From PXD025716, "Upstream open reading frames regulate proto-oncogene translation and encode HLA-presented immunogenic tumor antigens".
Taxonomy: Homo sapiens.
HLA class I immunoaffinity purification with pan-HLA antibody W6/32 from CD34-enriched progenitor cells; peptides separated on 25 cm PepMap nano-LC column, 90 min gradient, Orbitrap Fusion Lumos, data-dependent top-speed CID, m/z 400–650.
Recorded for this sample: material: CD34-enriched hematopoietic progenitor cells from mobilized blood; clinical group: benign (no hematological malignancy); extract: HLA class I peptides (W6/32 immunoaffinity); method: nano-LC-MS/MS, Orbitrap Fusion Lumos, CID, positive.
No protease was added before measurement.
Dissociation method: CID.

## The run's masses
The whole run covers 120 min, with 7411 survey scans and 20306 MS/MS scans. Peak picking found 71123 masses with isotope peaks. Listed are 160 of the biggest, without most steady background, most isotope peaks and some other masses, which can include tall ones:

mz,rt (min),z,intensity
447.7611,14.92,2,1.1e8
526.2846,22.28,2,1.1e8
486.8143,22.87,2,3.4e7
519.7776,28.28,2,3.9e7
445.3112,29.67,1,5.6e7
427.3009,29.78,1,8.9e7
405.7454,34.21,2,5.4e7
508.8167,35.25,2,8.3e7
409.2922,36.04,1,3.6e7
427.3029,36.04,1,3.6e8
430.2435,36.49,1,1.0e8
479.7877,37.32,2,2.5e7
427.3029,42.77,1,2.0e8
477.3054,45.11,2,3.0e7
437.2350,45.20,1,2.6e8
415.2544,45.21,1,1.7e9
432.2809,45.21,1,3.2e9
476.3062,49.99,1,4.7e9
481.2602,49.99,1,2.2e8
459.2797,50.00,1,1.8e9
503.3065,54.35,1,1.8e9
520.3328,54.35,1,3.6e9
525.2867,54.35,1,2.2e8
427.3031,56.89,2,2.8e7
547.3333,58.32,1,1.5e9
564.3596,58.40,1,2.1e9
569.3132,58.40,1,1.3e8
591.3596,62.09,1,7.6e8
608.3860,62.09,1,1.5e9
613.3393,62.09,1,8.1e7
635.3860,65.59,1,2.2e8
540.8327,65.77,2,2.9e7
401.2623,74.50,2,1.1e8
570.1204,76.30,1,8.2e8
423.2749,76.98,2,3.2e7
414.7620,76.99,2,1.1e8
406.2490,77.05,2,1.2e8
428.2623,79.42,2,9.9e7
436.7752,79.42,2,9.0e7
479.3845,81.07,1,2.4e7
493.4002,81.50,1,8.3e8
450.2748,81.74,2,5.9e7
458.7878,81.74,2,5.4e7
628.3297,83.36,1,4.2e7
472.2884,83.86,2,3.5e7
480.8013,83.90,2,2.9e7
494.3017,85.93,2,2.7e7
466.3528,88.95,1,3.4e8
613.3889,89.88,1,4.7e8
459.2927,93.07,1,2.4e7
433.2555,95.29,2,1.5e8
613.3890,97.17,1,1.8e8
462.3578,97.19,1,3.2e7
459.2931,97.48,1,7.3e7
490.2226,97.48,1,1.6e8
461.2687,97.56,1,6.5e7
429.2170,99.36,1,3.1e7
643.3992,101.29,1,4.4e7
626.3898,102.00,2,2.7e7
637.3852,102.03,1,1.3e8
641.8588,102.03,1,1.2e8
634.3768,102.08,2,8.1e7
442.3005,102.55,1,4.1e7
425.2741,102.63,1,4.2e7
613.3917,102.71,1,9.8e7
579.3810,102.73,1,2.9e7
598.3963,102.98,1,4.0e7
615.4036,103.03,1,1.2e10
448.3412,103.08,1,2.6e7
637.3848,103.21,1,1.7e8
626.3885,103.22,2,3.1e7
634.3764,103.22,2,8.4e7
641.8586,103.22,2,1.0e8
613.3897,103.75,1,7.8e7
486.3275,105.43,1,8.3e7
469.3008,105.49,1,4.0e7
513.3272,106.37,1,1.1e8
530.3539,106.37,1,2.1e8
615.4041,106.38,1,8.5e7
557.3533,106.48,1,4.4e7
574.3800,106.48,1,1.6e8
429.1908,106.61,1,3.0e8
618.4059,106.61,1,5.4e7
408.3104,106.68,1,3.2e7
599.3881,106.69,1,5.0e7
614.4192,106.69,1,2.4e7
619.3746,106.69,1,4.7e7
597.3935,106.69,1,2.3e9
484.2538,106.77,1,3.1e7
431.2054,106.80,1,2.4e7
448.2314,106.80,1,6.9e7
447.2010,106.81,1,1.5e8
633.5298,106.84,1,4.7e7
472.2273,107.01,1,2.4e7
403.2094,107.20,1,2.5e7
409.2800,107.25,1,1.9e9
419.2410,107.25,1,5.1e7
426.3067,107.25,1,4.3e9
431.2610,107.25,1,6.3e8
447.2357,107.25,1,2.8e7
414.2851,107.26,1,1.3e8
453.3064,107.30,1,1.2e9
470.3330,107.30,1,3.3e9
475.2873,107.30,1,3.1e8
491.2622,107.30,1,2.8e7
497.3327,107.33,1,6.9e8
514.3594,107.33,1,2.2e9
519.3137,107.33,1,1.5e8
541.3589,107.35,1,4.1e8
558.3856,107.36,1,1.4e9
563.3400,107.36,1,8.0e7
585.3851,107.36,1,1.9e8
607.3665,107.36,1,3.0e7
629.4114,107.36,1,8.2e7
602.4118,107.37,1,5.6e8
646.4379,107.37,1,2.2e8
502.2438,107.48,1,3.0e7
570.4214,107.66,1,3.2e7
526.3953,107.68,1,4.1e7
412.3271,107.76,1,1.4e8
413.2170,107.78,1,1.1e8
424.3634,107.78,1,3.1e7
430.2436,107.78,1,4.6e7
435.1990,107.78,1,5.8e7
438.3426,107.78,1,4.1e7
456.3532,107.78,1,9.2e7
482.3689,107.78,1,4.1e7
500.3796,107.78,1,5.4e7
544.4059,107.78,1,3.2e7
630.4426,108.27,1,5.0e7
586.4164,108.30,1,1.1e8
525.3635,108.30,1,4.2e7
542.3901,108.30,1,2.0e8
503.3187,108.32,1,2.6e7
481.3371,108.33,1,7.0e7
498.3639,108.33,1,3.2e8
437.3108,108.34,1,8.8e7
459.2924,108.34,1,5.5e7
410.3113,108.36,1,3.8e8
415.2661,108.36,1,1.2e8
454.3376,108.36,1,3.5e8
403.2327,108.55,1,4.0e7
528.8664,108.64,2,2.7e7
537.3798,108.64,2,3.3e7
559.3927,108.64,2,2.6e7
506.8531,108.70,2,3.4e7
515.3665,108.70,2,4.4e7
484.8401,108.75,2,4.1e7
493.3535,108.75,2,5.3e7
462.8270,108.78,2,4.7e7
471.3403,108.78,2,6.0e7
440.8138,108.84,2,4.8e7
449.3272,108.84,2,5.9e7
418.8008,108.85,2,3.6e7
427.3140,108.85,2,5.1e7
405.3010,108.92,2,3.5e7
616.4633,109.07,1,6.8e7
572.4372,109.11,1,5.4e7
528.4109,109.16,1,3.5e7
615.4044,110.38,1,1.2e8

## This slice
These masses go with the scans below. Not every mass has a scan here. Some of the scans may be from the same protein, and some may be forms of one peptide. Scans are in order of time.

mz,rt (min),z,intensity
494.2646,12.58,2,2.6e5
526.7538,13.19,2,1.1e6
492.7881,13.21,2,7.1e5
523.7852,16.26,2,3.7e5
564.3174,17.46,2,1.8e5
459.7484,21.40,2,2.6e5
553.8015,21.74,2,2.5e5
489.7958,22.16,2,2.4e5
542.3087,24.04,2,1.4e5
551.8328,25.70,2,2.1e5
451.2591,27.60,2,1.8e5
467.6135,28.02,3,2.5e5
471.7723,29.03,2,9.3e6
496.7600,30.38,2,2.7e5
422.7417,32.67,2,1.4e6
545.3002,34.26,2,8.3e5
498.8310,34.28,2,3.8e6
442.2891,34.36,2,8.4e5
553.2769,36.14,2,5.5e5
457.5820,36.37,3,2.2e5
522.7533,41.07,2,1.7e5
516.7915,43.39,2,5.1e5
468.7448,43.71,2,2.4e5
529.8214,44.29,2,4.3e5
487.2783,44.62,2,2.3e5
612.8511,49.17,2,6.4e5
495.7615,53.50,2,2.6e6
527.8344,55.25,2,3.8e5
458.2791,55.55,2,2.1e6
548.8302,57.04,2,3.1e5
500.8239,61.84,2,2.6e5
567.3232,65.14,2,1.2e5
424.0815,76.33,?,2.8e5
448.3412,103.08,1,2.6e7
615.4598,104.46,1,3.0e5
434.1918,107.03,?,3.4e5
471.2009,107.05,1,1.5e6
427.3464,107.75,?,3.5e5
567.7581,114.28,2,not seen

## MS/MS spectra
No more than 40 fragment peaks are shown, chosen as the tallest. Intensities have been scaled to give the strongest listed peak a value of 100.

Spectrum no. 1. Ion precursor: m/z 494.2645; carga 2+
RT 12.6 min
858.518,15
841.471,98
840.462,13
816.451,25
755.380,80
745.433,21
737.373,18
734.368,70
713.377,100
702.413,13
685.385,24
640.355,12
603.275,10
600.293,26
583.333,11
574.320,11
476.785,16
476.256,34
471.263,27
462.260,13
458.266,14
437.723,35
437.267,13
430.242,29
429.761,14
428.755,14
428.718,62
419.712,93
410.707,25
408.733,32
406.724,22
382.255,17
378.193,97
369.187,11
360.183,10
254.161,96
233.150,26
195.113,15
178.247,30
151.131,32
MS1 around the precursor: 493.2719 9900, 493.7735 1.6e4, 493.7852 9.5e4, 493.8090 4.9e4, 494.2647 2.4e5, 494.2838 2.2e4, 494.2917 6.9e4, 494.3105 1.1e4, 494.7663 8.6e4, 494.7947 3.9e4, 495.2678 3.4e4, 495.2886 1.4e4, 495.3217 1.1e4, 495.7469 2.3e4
Candidates, best first: {"RPKGGSGDTL": 0.98}
Protein: E3 ubiquitin-protein ligase TRIM11 (TRIM11, Q96F44)
Peak labels: 233.150 y2; 734.368 y8; 254.161 b2; 382.255 b3; 583.333 b6; 640.355 b7; 755.380 b8; 378.193 b8(2+); 428.718 b9(2+); 737.373 b8-H2O; 369.187 b8-H2O(2+); 419.712 b9-H2O(2+)

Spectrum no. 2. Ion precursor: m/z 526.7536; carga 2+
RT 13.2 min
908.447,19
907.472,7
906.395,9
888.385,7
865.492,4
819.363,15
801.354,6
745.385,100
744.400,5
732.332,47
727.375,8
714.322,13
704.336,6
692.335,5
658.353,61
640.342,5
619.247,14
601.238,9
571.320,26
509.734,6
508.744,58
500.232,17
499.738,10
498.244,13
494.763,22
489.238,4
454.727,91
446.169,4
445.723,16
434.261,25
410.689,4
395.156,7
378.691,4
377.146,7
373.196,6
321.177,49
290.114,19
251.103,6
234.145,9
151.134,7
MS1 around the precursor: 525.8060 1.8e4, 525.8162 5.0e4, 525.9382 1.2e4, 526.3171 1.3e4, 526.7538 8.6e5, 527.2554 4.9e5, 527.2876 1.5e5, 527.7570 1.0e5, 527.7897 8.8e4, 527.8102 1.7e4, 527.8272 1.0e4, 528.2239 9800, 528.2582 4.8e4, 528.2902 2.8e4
Candidates, best first: {"GSYSSHISSK": 0.99}
Protein: Zinc finger E-box-binding homeobox 1 (ZEB1, P37275) (or a close relative)
Peak labels: 234.145 y2; 321.177 y3; 434.261 y4; 571.320 y5; 658.353 y6; 745.385 y7; 373.196 y7(2+); 908.447 y8; 454.727 y8(2+); 498.244 y9(2+); 395.156 b4; 619.247 b6; 732.332 b7; 819.363 b8; 906.395 b9; 640.342 y6-H2O; 727.375 y7-H2O; 445.723 y8-H2O(2+); 489.238 y9-H2O(2+); 290.114 b3-H2O; 377.146 b4-H2O; 601.238 b6-H2O; 714.322 b7-H2O; 801.354 b8-H2O; 888.385 b9-H2O; 704.336 a7; 251.103 int(SY)

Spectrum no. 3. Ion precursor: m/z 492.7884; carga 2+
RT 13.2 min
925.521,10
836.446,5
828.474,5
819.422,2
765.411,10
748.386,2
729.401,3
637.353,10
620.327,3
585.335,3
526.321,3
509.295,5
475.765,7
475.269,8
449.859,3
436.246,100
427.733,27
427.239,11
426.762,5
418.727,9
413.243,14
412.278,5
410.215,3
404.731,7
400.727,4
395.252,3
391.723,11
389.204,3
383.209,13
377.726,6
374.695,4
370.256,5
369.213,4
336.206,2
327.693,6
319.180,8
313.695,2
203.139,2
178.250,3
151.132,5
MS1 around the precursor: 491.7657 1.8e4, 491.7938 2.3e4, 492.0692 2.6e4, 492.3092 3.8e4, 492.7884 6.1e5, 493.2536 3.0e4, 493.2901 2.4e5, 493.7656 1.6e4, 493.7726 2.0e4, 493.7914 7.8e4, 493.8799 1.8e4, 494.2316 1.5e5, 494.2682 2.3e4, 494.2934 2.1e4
Candidates, best first: {"RVRGGQQAL": 0.99}
Protein: Cullin-4A (CUL4A, Q13619)
Peak labels: 203.139 y2; 729.401 y7; 828.474 y8; 412.278 b3; 526.321 b5; 327.693 b6(2+); 391.723 b7(2+); 427.239 b8(2+); 395.252 b3-NH3; 509.295 b5-NH3; 637.353 b6-NH3; 319.180 b6-NH3(2+); 765.411 b7-NH3; 383.209 b7-NH3(2+); 836.446 b8-NH3; 418.727 b8-NH3(2+)

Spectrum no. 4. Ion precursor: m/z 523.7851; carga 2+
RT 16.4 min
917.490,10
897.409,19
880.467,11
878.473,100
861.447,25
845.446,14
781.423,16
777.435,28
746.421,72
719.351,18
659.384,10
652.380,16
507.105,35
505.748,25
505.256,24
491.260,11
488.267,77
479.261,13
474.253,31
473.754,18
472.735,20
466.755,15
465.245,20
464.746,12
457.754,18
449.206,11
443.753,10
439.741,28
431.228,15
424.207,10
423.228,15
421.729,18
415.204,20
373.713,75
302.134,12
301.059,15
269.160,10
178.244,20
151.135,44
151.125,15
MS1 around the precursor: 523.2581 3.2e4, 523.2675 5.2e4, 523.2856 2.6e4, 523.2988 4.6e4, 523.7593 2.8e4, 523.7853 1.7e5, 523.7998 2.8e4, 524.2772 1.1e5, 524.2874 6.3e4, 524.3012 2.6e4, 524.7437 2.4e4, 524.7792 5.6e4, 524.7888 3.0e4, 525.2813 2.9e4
Candidates, best first: {"APPERKYSV": 0.99}
Protein: Actin, cytoplasmic 1 (ACTB, P60709) (or a close relative)
Peak labels: 652.380 y5; 781.423 y6; 878.473 y7; 439.741 y7(2+); 488.267 y8(2+); 421.729 b7(2+); 465.245 b8(2+); 861.447 y7-NH3; 431.228 y7-NH3(2+); 479.261 y8-H2O(2+)

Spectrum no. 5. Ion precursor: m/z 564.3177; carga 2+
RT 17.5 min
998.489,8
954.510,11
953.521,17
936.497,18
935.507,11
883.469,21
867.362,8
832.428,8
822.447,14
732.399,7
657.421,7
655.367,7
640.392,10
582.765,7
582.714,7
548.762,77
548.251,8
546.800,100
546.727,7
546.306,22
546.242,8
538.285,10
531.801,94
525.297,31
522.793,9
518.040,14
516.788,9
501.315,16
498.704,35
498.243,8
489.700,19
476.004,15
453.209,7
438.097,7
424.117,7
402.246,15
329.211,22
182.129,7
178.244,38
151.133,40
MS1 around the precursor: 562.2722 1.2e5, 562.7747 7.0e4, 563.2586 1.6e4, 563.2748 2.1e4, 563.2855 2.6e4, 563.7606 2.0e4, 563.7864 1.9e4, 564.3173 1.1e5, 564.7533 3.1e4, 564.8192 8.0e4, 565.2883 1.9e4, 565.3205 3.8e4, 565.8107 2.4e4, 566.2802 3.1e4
Candidates, best first: {"QVNERVLNR": 0.99}
Protein: TCF3 fusion partner (TFPT, P0C1Z6)
Peak labels: 402.246 y3; 501.315 y4; 657.421 y5; 329.211 y5(2+); 953.521 b8; 640.392 y5-NH3; 883.469 y7-NH3; 453.209 b4-H2O; 822.447 b7-NH3; 935.507 b8-H2O; 936.497 b8-NH3

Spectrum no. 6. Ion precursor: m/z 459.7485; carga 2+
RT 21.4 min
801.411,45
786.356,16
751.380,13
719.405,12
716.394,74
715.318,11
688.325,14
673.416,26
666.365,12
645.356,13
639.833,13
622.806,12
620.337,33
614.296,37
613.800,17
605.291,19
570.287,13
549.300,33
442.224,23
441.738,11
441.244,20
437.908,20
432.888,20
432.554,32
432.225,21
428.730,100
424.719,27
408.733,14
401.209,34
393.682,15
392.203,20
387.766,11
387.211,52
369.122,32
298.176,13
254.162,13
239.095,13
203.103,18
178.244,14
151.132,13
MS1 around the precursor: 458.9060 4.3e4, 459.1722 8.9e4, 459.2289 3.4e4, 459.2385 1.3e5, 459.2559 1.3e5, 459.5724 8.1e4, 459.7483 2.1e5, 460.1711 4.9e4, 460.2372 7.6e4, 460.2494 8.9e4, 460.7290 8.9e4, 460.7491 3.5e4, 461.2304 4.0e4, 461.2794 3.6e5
Candidates, best first: {"TTAEREIV": 0.85}
Protein: Actin, cytoplasmic 1 (ACTB, P60709) (or a close relative)
Peak labels: 645.356 y5; 716.394 y6; 203.103 b2; 688.325 b6; 801.411 b7; 401.209 b7(2+); 392.203 b7-H2O(2+)

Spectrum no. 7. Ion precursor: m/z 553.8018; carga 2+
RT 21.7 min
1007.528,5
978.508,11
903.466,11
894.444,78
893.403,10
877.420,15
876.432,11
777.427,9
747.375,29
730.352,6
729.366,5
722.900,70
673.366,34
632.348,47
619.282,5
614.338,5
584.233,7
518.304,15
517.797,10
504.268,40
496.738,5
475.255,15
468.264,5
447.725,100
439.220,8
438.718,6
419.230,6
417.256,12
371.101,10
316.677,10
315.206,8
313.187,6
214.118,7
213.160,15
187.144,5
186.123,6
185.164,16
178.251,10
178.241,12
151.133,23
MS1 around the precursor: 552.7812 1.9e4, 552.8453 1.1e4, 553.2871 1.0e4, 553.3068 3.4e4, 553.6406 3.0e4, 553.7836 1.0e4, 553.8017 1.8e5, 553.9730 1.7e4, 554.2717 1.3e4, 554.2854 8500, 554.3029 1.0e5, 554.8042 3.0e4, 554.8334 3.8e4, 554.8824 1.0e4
Candidates, best first: {"VLFDNTGRGK": 0.99}
Protein: AP-1 complex subunit mu-1 (AP1M1, Q9BXS5)
Peak labels: 417.256 y4; 518.304 y5; 632.348 y6; 316.677 y6(2+); 894.444 y8; 447.725 y8(2+); 1007.528 y9; 504.268 y9(2+); 213.160 b2; 475.255 b4; 747.375 b7; 903.466 b8; 186.123 y2-H2O; 614.338 y6-H2O; 876.432 y8-H2O; 877.420 y8-NH3; 438.718 y8-H2O(2+); 185.164 a2

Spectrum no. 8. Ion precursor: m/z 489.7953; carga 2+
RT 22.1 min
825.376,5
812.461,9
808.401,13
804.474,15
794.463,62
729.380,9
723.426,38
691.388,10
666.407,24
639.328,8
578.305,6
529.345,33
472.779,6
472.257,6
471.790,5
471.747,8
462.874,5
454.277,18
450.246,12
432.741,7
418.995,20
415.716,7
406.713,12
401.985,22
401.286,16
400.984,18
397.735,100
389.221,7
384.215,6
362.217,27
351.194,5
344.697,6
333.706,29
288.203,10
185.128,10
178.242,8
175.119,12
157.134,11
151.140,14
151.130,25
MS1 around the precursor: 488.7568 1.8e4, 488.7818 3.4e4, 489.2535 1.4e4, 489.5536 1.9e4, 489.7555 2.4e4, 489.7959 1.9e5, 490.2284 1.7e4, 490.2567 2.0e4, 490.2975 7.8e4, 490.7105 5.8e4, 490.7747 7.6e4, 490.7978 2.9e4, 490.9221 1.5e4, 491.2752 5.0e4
Candidates, best first: {"ALAGHQLIR": 0.99}
Protein: DNA-dependent protein kinase catalytic subunit (PRKDC, P78527)
Peak labels: 175.119 y1; 288.203 y2; 401.286 y3; 529.345 y4; 666.407 y5; 333.706 y5(2+); 723.426 y6; 362.217 y6(2+); 794.463 y7; 397.735 y7(2+); 454.277 y8(2+); 185.128 b2; 450.246 b5; 578.305 b6; 691.388 b7; 804.474 b8; 389.221 y7-NH3(2+); 157.134 a2

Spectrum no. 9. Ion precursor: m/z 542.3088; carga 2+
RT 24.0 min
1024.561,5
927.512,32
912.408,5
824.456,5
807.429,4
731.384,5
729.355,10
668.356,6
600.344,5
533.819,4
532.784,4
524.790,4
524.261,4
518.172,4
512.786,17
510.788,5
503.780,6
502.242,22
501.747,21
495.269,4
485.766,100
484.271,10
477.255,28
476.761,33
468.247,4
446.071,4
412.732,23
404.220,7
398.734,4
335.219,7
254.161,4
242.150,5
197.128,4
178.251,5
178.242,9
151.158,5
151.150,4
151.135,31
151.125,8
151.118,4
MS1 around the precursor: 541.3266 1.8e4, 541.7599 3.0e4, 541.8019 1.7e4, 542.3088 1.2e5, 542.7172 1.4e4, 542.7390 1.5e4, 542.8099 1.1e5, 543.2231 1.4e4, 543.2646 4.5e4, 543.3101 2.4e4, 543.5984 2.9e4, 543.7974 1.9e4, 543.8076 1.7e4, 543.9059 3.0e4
Candidates, best first: {"RPVMPSRQI": 0.99}
Protein: FAS-associated factor 1 (FAF1, Q9UNN5)
Peak labels: 600.344 y5; 731.384 y6; 927.512 y8; 254.161 b2; 484.271 b4; 668.356 b6; 824.456 b7; 412.732 b7(2+); 476.761 b8(2+); 242.150 y2-H2O; 335.219 b3-H2O; 807.429 b7-NH3; 404.220 b7-NH3(2+); 468.247 b8-NH3(2+)

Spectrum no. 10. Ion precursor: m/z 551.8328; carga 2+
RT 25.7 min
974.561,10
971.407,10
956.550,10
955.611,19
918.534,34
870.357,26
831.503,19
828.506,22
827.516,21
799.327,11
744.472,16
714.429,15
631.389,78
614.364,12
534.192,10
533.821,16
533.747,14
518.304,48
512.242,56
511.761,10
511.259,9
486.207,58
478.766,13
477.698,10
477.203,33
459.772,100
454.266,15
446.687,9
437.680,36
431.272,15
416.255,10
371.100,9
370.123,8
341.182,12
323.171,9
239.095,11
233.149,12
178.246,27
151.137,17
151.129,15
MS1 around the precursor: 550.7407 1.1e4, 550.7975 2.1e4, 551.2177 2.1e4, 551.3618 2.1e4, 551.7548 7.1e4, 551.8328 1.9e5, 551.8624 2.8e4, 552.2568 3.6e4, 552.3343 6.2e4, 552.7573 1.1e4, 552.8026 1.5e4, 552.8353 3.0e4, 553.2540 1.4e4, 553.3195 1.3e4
Candidates, best first: {"ALSSIISRQK": 0.99}
Protein: Syntaxin-8 (STX8, Q9UNK0)
Peak labels: 431.272 y3; 518.304 y4; 631.389 y5; 744.472 y6; 831.503 y7; 416.255 y7(2+); 918.534 y8; 459.772 y8(2+); 956.550 b9; 614.364 y5-NH3; 341.182 b4-H2O; 454.266 b5-H2O

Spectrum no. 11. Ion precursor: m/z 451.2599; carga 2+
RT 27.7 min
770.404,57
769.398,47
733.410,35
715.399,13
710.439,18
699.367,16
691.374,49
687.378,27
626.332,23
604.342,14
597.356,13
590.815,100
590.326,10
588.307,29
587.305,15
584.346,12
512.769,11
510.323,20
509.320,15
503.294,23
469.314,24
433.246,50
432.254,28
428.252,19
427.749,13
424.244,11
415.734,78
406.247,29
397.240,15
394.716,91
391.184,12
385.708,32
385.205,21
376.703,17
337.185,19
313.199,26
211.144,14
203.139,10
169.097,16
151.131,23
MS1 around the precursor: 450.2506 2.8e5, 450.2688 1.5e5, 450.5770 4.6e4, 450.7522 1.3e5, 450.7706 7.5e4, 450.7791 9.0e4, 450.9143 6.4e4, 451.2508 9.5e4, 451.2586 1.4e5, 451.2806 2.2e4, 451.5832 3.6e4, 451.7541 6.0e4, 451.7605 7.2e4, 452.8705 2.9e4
Candidates, best first: {"LPSTASGRL": 0.99}
Protein: Casein kinase I isoform delta (CSNK1D, P48730)
Peak labels: 432.254 y4; 503.294 y5; 604.342 y6; 691.374 y7; 394.716 y8(2+); 211.144 b2; 385.708 b8(2+); 337.185 y7-H2O(2+); 376.703 b8-H2O(2+)

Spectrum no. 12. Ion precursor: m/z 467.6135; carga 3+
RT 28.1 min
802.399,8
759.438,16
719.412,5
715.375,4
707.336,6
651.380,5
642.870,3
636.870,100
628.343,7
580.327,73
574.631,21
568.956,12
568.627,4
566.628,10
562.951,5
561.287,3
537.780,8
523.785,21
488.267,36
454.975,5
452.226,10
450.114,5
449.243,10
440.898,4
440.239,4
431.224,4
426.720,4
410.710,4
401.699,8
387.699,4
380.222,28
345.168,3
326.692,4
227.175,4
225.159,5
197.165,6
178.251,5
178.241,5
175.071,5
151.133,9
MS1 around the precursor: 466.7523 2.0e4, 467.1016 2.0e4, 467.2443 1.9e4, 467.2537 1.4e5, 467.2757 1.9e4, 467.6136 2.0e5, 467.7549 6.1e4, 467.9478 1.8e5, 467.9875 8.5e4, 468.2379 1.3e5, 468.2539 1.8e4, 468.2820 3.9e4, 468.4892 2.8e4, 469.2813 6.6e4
Candidates, best first: {"KIIAPPERKYSV": 0.90}
Protein: Actin, cytoplasmic 1 (ACTB, P60709) (or a close relative)
Peak labels: 326.692 y5(2+); 488.267 y8(2+); 523.785 y9(2+); 580.327 y10(2+); 636.870 y11(2+); 431.224 y7-NH3(2+); 225.159 b2-NH3; 227.175 int(II)

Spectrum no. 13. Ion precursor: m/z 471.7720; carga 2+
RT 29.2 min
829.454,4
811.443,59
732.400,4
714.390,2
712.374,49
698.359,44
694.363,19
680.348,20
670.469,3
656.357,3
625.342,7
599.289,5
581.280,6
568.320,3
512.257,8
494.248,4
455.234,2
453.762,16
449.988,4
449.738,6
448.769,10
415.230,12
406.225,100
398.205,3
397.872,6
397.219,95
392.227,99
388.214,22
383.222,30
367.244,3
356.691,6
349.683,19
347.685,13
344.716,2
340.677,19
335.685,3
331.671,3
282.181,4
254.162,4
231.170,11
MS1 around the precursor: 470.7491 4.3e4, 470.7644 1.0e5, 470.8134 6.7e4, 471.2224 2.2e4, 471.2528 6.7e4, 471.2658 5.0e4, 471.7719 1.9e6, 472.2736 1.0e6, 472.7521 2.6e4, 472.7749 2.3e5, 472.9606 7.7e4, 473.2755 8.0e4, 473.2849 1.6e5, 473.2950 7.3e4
Candidates, best first: {"LPRGGSGSVL": 0.99}
Protein: Ubiquitin-associated protein 1 (UBAP1, Q9NZ09)
Peak labels: 231.170 y2; 732.400 y8; 829.454 y9; 415.230 y9(2+); 367.244 b3; 568.320 b6; 625.342 b7; 712.374 b8; 356.691 b8(2+); 811.443 b9; 406.225 b9(2+); 714.390 y8-H2O; 694.363 b8-H2O; 347.685 b8-H2O(2+); 397.219 b9-H2O(2+); 254.162 int(PR); 455.234 int(PRGGS); 512.257 int(PRGGSG)

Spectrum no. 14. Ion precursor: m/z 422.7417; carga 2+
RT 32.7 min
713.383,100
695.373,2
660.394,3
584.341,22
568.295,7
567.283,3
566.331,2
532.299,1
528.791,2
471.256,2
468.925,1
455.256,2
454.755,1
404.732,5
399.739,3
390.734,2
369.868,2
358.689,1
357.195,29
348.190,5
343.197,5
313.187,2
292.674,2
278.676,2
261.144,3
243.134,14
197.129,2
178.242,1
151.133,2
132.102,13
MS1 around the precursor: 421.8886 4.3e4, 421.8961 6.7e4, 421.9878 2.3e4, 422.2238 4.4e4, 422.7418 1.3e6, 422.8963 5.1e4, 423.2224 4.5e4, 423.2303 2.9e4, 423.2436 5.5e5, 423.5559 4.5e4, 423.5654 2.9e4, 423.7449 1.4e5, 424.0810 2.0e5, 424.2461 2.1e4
Candidates, best first: {"SPKASLEL": 0.95}
Protein: ADP-ribosylation factor GTPase-activating protein 2 (ARFGAP2, Q8N6H7)
Peak labels: 132.102 y1; 261.144 y2; 532.299 y5; 660.394 y6; 313.187 b3; 471.256 b5; 584.341 b6; 292.674 b6(2+); 713.383 b7; 357.195 b7(2+); 243.134 y2-H2O; 566.331 b6-H2O; 695.373 b7-H2O; 348.190 b7-H2O(2+)

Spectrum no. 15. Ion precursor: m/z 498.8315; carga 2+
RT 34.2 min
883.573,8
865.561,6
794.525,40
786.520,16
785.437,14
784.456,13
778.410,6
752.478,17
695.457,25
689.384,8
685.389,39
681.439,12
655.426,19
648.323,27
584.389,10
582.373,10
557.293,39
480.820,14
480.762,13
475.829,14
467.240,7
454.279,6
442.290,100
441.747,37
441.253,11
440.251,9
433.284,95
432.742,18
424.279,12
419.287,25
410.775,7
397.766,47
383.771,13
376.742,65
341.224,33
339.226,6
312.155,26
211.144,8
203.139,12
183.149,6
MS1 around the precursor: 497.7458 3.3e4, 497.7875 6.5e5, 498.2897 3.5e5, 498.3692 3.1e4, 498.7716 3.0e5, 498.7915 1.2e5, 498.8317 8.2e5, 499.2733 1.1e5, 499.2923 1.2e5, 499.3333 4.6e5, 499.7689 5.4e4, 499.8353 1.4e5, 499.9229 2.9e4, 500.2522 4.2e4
Candidates, best first: {"LPSRKLVAL": 0.99}
Protein: Proteasome assembly chaperone 2 (PSMG2, Q969U7)
Peak labels: 203.139 y2; 786.520 y7; 883.573 y8; 442.290 y8(2+); 211.144 b2; 454.279 b4; 582.373 b5; 695.457 b6; 794.525 b7; 397.766 b7(2+); 865.561 b8; 433.284 b8(2+); 339.226 b6-H2O(2+); 424.279 b8-H2O(2+); 183.149 a2; 681.439 int(PSRKLV)

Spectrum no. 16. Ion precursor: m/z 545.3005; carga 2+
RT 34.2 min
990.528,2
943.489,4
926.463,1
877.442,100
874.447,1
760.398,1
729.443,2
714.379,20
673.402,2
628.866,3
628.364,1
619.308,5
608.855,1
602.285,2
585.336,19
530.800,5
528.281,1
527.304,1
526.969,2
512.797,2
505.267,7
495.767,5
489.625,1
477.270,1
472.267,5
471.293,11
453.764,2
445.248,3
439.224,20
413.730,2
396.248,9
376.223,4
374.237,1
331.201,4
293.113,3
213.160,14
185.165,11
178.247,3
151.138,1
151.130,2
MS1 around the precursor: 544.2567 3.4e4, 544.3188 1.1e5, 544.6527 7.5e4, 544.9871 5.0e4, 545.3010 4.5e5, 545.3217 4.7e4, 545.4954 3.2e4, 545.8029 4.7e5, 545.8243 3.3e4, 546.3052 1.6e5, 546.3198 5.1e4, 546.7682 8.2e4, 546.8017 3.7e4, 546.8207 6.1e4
Candidates, best first: {"VLYENPNLK": 0.99}
Protein: Cytoplasmic dynein 1 heavy chain 1 (DYNC1H1, Q14204)
Peak labels: 374.237 y3; 471.293 y4; 585.336 y5; 714.379 y6; 877.442 y7; 439.224 y7(2+); 990.528 y8; 495.767 y8(2+); 213.160 b2; 376.223 b3; 505.267 b4; 619.308 b5; 943.489 b8; 602.285 b5-NH3; 926.463 b8-NH3; 185.165 a2; 477.270 a4; 293.113 int(YE)

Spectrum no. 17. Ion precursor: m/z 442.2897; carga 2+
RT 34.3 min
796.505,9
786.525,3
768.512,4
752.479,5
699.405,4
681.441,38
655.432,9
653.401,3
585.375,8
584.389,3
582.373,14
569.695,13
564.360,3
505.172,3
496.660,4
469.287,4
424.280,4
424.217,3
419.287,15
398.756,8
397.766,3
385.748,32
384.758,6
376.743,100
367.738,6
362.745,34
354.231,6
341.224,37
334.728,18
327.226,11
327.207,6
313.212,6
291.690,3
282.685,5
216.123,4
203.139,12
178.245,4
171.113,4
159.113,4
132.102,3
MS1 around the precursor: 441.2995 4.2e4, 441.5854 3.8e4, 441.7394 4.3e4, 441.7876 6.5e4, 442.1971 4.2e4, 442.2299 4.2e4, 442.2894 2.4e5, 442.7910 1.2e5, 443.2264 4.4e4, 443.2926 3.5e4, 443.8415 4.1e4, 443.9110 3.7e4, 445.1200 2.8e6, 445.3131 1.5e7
Relative to scan 15, the neutral mass is about 113.08 Da lighter. The peaks in common include that scan's y2 and y7. Moved by the same mass, divided by the ion's charge: scan 15's b5 to 469.287 (b4 here), b6 to 582.373 (b5 here), b7 to 681.441 (b6 here), b7(2+) to 341.224 (b6(2+) here), b8 to 752.479 (b7 here).
Candidates, best first: {"PSRKLVAL": 0.99}
Protein: Proteasome assembly chaperone 2 (PSMG2, Q969U7)
Peak labels: 132.102 y1; 203.139 y2; 786.525 y7; 469.287 b4; 582.373 b5; 291.690 b5(2+); 681.441 b6; 341.224 b6(2+); 752.479 b7; 376.743 b7(2+); 768.512 y7-H2O; 384.758 y7-H2O(2+); 564.360 b5-H2O; 282.685 b5-H2O(2+); 367.738 b7-H2O(2+); 171.113 int(VA)

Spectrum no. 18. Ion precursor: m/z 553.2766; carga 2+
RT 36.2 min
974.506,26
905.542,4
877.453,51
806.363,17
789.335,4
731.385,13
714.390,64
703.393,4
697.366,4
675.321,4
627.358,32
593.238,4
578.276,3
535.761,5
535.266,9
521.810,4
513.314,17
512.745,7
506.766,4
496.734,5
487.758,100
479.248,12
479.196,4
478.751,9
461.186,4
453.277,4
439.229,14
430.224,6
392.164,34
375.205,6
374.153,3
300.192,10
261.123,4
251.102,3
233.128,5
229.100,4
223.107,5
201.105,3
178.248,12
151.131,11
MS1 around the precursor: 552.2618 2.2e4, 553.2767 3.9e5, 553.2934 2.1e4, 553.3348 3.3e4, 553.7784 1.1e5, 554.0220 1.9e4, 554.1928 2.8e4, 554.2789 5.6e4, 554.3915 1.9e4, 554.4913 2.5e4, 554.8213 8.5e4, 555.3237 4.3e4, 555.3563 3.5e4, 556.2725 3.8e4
Candidates, best first: {"MPYSNGRPAL": 0.99}
Protein: 6-phosphofructo-2-kinase/fructose-2,6-bisphosphatase 4 (PFKFB4, Q16877)
Peak labels: 300.192 y3; 513.314 y5; 627.358 y6; 714.390 y7; 877.453 y8; 439.229 y8(2+); 974.506 y9; 487.758 y9(2+); 229.100 b2; 392.164 b3; 479.196 b4; 593.238 b5; 806.363 b7; 697.366 y7-NH3; 430.224 y8-H2O(2+); 478.751 y9-H2O(2+); 479.248 y9-NH3(2+); 374.153 b3-H2O; 461.186 b4-H2O; 789.335 b7-NH3; 201.105 a2; 223.107 int(YS-CO); 233.128 int(PY-CO); 251.102 int(YS); 261.123 int(PY); 675.321 int(PYSNGR)

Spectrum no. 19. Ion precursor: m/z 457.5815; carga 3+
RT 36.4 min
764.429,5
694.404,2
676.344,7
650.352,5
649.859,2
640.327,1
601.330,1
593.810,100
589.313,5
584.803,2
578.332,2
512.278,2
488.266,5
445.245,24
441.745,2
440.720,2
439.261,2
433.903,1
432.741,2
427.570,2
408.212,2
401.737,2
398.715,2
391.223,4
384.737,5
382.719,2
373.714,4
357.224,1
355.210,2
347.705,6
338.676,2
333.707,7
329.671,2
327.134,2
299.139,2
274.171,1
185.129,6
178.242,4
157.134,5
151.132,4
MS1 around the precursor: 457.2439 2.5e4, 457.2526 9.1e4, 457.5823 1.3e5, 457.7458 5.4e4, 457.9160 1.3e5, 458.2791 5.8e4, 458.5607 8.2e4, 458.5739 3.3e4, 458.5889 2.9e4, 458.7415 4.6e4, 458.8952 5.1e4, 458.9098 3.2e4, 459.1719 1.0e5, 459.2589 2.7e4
Candidates, best first: {"ALYQVGKEFTSK": 0.90}
Protein: Cytoplasmic dynein 1 heavy chain 1 (DYNC1H1, Q14204)
Peak labels: 398.715 y7(2+); 512.278 y9(2+); 593.810 y10(2+); 650.352 y11(2+); 433.903 y11(3+); 185.129 b2; 445.245 b8(2+); 584.803 y10-H2O(2+); 157.134 a2

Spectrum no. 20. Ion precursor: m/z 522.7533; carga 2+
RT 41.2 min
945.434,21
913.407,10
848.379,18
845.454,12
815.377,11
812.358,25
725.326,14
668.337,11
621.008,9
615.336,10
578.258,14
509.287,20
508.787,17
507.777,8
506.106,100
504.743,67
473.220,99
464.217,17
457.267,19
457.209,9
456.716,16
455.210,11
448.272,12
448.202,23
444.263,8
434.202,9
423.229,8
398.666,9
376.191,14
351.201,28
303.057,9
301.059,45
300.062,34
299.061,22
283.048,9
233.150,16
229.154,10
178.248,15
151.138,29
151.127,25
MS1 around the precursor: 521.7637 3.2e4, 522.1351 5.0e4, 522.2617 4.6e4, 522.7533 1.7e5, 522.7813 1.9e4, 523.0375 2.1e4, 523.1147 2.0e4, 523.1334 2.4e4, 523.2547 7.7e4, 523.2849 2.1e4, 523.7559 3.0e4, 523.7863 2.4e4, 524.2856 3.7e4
Candidates, best first: {"VPDEHFSTL": 0.99}
Protein: Protein cholesin (CHLSN, Q9BRJ6)
Peak labels: 233.150 y2; 848.379 y7; 945.434 y8; 473.220 y8(2+); 578.258 b5; 725.326 b6; 812.358 b7; 913.407 b8; 457.209 b8(2+); 464.217 y8-H2O(2+); 448.202 b8-H2O(2+)

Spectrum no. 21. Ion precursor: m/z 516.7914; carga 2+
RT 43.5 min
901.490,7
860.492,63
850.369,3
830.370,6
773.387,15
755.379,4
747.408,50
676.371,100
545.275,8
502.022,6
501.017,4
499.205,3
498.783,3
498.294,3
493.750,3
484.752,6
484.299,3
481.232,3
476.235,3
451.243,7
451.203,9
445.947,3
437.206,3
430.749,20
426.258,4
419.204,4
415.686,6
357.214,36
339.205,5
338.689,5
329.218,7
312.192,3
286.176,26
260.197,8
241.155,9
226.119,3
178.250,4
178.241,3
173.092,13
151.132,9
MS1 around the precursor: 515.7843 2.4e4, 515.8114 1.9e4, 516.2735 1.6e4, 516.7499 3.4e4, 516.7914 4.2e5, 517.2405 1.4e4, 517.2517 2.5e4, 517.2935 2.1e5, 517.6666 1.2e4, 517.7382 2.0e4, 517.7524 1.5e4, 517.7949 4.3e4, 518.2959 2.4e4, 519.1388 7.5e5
Candidates, best first: {"TALAPSTMKI": 0.98}
Protein: Actin, cytoplasmic 1 (ACTB, P60709) (or a close relative)
Peak labels: 260.197 y2; 676.371 y6; 338.689 y6(2+); 747.408 y7; 860.492 y8; 430.749 y8(2+); 173.092 b2; 286.176 b3; 357.214 b4; 773.387 b8; 901.490 b9; 451.243 b9(2+); 339.205 b4-H2O; 755.379 b8-H2O; 329.218 a4; 545.275 int(PSTMK)

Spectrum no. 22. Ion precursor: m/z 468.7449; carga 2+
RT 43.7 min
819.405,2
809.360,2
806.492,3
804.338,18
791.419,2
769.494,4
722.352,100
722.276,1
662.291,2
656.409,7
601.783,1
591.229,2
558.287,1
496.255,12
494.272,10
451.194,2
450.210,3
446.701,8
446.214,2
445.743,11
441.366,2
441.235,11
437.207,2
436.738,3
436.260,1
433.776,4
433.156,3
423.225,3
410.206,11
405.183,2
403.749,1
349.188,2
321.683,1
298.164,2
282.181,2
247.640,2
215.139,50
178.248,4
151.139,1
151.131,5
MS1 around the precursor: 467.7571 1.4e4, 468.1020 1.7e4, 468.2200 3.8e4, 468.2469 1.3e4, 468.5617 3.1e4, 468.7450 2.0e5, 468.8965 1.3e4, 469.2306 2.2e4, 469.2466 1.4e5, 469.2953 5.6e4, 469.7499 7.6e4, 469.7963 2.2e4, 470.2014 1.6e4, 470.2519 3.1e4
Candidates, best first: no reliable match

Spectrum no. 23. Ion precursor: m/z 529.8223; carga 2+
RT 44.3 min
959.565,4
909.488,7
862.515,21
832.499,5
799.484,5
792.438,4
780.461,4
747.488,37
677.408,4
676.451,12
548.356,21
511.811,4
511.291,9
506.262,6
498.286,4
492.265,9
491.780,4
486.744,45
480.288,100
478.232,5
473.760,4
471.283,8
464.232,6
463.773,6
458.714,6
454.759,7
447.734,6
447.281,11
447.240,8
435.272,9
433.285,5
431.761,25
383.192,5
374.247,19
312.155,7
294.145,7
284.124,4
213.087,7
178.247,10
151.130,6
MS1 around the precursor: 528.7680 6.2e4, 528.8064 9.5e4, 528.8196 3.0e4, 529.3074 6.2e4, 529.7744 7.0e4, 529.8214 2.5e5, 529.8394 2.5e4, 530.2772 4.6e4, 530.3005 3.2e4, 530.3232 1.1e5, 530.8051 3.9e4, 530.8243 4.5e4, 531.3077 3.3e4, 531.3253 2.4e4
Candidates, best first: {"VPDAKIRIF": 0.99}
Protein: Large ribosomal subunit protein uL16 (RPL10, P27635) (or a close relative)
Peak labels: 435.272 y3; 548.356 y4; 676.451 y5; 747.488 y6; 374.247 y6(2+); 862.515 y7; 431.761 y7(2+); 959.565 y8; 480.288 y8(2+); 312.155 b3; 383.192 b4; 511.291 b5; 447.281 b8(2+); 471.283 y8-H2O(2+); 294.145 b3-H2O; 213.087 int(PD); 284.124 int(PDA)

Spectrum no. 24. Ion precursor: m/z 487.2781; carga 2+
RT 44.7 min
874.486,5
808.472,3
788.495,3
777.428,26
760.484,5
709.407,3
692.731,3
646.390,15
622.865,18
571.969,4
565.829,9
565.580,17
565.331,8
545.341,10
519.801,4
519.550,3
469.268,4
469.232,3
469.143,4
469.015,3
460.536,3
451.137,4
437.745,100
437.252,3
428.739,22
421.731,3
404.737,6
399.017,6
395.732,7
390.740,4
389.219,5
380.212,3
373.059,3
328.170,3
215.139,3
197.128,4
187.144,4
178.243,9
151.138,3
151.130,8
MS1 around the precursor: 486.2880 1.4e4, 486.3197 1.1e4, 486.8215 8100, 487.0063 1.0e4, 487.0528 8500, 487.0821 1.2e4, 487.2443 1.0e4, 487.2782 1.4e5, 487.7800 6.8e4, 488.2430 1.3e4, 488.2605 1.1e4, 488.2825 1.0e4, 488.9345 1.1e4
Candidates, best first: {"VPMTSRLGL": 0.99}
Protein: DNA-dependent protein kinase catalytic subunit (PRKDC, P78527)
Peak labels: 545.341 y5; 646.390 y6; 777.428 y7; 389.219 y7(2+); 874.486 y8; 437.745 y8(2+); 197.128 b2; 328.170 b3; 421.731 b8(2+); 380.212 y7-H2O(2+); 428.739 y8-H2O(2+)

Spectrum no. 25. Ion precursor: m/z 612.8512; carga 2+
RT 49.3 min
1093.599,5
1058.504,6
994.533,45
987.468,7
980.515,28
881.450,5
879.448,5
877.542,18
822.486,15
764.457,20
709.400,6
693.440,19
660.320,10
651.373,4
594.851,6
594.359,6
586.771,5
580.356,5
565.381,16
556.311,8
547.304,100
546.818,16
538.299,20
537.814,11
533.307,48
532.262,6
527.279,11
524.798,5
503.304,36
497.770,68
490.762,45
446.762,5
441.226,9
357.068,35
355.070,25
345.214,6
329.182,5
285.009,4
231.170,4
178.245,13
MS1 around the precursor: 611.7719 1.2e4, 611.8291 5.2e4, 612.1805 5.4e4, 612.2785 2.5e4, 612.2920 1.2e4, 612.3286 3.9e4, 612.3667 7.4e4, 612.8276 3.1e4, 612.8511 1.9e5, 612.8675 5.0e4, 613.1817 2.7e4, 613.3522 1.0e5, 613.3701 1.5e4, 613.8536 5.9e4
Candidates, best first: {"IPRVVQEGDVL": 0.99}
Protein: Peroxisomal ATPase PEX6 (PEX6, Q13608)
Peak labels: 231.170 y2; 532.262 y5; 660.320 y6; 556.311 y10(2+); 565.381 b5; 693.440 b6; 822.486 b7; 994.533 b9; 497.770 b9(2+); 1093.599 b10; 547.304 b10(2+); 538.299 b10-H2O(2+); 580.356 int(PRVVQ); 709.400 int(PRVVQE)

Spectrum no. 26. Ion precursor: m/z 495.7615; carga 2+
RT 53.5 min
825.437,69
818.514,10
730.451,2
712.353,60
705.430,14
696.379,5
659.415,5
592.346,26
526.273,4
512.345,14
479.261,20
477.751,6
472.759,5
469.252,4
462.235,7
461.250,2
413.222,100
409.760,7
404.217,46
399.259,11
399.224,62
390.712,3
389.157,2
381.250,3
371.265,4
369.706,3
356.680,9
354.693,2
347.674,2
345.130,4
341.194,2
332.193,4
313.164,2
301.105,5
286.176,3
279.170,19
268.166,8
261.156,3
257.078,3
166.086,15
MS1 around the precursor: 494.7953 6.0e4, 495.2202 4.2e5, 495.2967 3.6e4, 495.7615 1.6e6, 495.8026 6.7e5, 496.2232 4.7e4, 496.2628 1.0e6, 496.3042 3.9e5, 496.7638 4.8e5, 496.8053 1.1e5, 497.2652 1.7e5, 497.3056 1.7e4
Candidates, best first: {"SPRGAGWLF": 0.99}
Protein: Serine/threonine-protein phosphatase 6 catalytic subunit (PPP6C, O00743)
Peak labels: 166.086 y1; 279.170 y2; 341.194 b3; 469.252 b5; 526.273 b6; 712.353 b7; 356.680 b7(2+); 825.437 b8; 413.222 b8(2+); 347.674 b7-H2O(2+); 404.217 b8-H2O(2+)
Probably co-isolated: ATLLIFANK/2 at m/z 495.80, with 261.156 y2; 286.176 b3; 332.193 y3; 399.259 b4; 479.261 y4; 512.345 b5; 592.346 y5; 659.415 b6; 705.430 y6; 730.451 b7; 818.514 y7

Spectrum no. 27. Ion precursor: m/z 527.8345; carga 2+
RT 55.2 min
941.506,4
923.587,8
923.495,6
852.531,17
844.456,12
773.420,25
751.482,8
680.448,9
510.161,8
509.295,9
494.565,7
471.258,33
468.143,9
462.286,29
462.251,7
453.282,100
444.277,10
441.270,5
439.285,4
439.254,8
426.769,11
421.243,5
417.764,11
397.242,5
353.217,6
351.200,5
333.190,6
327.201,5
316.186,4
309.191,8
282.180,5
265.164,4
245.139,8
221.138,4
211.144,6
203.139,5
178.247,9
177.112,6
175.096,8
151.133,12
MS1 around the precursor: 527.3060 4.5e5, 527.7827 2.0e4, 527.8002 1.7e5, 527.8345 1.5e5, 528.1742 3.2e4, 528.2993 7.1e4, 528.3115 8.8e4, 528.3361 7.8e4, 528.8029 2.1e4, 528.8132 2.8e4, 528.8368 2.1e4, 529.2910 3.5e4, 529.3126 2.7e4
Candidates, best first: {"RPLLTVATAL": 0.90}
Protein: Serine protease 57 (PRSS57, Q6UWY2)
Peak labels: 203.139 y2; 680.448 b6; 751.482 b7; 852.531 b8; 426.769 b8(2+); 462.286 b9(2+); 417.764 b8-H2O(2+); 453.282 b9-H2O(2+); 211.144 int(PL)

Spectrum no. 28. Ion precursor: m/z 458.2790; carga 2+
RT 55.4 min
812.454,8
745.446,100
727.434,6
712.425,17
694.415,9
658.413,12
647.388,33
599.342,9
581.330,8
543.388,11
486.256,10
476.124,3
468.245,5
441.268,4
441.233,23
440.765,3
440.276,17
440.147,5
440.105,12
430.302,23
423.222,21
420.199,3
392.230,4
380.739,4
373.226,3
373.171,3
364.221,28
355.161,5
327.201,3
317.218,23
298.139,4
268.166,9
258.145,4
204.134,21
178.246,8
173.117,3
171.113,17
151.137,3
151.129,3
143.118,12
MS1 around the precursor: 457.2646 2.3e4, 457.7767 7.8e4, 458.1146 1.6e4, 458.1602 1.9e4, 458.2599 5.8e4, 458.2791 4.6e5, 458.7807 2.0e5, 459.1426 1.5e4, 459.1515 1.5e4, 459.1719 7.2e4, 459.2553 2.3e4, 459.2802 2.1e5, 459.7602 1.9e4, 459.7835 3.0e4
Candidates, best first: {"GLSDIILGK": 0.98}
Protein: Epidermal growth factor receptor substrate 15-like 1 (EPS15L1, Q9UBC2)
Peak labels: 204.134 y2; 317.218 y3; 430.302 y4; 543.388 y5; 658.413 y6; 745.446 y7; 373.226 y7(2+); 171.113 b2; 258.145 b3; 373.171 b4; 486.256 b5; 599.342 b6; 712.425 b7; 727.434 y7-H2O; 364.221 y7-H2O(2+); 355.161 b4-H2O; 468.245 b5-H2O; 581.330 b6-H2O; 694.415 b7-H2O; 143.118 a2

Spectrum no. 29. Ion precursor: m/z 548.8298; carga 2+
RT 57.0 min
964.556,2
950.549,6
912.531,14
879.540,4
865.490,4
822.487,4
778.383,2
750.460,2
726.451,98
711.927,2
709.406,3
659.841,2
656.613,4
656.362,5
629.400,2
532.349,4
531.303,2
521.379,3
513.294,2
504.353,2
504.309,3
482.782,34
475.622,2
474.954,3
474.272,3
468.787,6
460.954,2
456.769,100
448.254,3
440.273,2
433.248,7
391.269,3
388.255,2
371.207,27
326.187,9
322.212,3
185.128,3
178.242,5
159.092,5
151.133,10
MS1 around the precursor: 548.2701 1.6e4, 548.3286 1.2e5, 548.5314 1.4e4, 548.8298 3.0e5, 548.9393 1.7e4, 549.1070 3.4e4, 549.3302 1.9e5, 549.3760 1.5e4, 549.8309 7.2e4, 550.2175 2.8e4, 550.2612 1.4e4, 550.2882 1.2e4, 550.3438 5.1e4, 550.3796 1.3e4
Candidates, best first: {"ALWPQIIQK": 0.99}
Protein: N-acetylneuraminate (7)9-O-acetyltransferase (CASD1, Q96PB1)
Peak labels: 388.255 y3; 629.400 y5; 726.451 y6; 912.531 y7; 456.769 y7(2+); 185.128 b2; 371.207 b3; 709.406 b6; 822.487 b7; 950.549 b8; 448.254 y7-NH3(2+); 159.092 Imm-W

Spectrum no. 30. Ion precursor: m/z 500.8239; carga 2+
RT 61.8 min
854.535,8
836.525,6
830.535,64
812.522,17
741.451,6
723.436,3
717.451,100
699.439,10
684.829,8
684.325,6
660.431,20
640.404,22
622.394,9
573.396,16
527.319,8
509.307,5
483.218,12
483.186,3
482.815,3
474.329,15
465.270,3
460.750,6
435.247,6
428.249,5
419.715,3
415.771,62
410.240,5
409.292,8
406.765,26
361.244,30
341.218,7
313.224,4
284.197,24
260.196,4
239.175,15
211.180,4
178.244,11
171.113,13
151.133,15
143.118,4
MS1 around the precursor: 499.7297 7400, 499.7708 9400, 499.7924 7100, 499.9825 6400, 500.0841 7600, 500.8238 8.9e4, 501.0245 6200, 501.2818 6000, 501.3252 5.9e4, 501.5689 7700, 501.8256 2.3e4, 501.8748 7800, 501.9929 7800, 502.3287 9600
Candidates, best first: {"GLLGSVLTIK": 0.99}
Protein: Nuclear receptor-interacting protein 1 (NRIP1, P48552)
Peak labels: 260.196 y2; 361.244 y3; 474.329 y4; 573.396 y5; 660.431 y6; 717.451 y7; 830.535 y8; 415.771 y8(2+); 171.113 b2; 284.197 b3; 341.218 b4; 428.249 b5; 527.319 b6; 640.404 b7; 741.451 b8; 854.535 b9; 699.439 y7-H2O; 812.522 y8-H2O; 406.765 y8-H2O(2+); 410.240 b5-H2O; 509.307 b6-H2O; 622.394 b7-H2O; 723.436 b8-H2O; 836.525 b9-H2O; 143.118 a2; 313.224 a4

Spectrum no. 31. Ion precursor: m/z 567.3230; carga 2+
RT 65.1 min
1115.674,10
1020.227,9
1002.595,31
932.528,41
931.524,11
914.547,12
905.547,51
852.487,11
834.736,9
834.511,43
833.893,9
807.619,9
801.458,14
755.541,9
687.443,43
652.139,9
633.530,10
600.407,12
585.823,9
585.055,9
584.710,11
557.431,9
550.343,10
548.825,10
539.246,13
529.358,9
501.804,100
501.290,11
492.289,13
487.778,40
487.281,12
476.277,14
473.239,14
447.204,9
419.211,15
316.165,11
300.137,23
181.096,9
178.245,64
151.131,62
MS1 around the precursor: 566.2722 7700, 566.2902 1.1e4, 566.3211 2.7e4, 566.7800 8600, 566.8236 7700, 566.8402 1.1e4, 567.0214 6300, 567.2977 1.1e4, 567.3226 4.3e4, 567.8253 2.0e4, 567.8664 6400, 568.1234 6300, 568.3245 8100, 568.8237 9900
Candidates, best first: {"MPAFSKIGGIL": 0.99}
Protein: Ras GTPase-activating-like protein IQGAP1 (IQGAP1, P46940)
Peak labels: 600.407 y6; 687.443 y7; 834.511 y8; 905.547 y9; 1002.595 y10; 501.804 y10(2+); 300.137 b3; 447.204 b4; 419.211 a4; 316.165 int(PAF)

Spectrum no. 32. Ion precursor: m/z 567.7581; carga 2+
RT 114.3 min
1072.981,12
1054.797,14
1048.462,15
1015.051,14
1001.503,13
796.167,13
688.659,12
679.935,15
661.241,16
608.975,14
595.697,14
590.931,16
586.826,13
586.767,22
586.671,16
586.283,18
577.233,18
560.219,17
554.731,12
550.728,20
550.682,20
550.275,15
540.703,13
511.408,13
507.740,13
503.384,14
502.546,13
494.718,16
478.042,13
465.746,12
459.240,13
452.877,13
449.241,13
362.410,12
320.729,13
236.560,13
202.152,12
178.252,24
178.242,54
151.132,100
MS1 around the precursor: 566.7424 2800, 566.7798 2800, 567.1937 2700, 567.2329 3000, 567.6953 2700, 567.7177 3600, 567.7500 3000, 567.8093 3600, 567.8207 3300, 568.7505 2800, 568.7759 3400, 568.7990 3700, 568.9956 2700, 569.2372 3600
Candidates, best first: unidentified

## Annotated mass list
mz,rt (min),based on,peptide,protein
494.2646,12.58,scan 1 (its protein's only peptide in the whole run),RPKGGSGDTL,TRIM11 (rests on one peptide)
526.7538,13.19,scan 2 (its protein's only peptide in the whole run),GSYSSHISSK,ZEB1 (or a close relative) (rests on one peptide)
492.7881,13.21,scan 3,RVRGGQQAL,CUL4A
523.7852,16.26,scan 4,APPERKYSV,ACTB (or a close relative)
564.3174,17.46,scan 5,QVNERVLNR,TFPT
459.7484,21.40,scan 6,TTAEREIV,ACTB (or a close relative)
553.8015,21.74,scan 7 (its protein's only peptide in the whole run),VLFDNTGRGK,AP1M1 (rests on one peptide)
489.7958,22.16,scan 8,ALAGHQLIR,PRKDC
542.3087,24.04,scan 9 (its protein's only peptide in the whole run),RPVMPSRQI,FAF1 (rests on one peptide)
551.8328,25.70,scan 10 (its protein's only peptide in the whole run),ALSSIISRQK,STX8 (rests on one peptide)
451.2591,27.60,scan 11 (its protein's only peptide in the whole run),LPSTASGRL,CSNK1D (rests on one peptide)
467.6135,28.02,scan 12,KIIAPPERKYSV,ACTB (or a close relative)
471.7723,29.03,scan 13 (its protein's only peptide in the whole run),LPRGGSGSVL,UBAP1 (rests on one peptide)
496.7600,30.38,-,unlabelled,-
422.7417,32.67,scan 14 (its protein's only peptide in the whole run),SPKASLEL,ARFGAP2 (rests on one peptide)
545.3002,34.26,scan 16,VLYENPNLK,DYNC1H1
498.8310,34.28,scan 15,LPSRKLVAL,PSMG2
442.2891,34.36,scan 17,PSRKLVAL,PSMG2
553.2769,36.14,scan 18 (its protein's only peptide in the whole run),MPYSNGRPAL,PFKFB4 (rests on one peptide)
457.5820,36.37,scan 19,ALYQVGKEFTSK,DYNC1H1
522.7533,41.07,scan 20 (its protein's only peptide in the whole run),VPDEHFSTL,CHLSN (rests on one peptide)
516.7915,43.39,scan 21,TALAPSTMKI,ACTB (or a close relative)
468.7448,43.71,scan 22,unlabelled,-
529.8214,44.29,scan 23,VPDAKIRIF,RPL10 (or a close relative)
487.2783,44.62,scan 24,VPMTSRLGL,PRKDC
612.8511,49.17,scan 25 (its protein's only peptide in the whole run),IPRVVQEGDVL,PEX6 (rests on one peptide)
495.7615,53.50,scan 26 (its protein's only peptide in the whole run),SPRGAGWLF,PPP6C (rests on one peptide)
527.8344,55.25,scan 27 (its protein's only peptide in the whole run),RPLLTVATAL,PRSS57 (rests on one peptide)
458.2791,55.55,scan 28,GLSDIILGK,EPS15L1
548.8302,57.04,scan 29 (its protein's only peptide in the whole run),ALWPQIIQK,CASD1 (rests on one peptide)
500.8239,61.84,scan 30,GLLGSVLTIK,NRIP1
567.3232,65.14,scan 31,MPAFSKIGGIL,IQGAP1
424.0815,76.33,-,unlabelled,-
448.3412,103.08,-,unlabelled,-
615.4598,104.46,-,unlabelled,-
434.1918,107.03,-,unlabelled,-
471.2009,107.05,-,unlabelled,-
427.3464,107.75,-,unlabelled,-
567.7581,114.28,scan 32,unlabelled,-

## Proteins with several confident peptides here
- Scans 4, 6, 12 and 21: 4 peptides of Actin, cytoplasmic 1 (ACTB, P60709). These scans cover residues 202-209 and 318-339 of its 375 residues. Each could also come from a close relative.
- Scans 8 and 24: 2 peptides of DNA-dependent protein kinase catalytic subunit (PRKDC, P78527). These scans cover residues 28-36 and 3794-3802 of its 4128 residues.
- Scans 15 and 17: 2 peptides of Proteasome assembly chaperone 2 (PSMG2, Q969U7). These scans cover residues 80-88 of its 264 residues.
- Scans 16 and 19: 2 peptides of Cytoplasmic dynein 1 heavy chain 1 (DYNC1H1, Q14204). These scans cover residues 3101-3112 and 3839-3847 of its 4646 residues.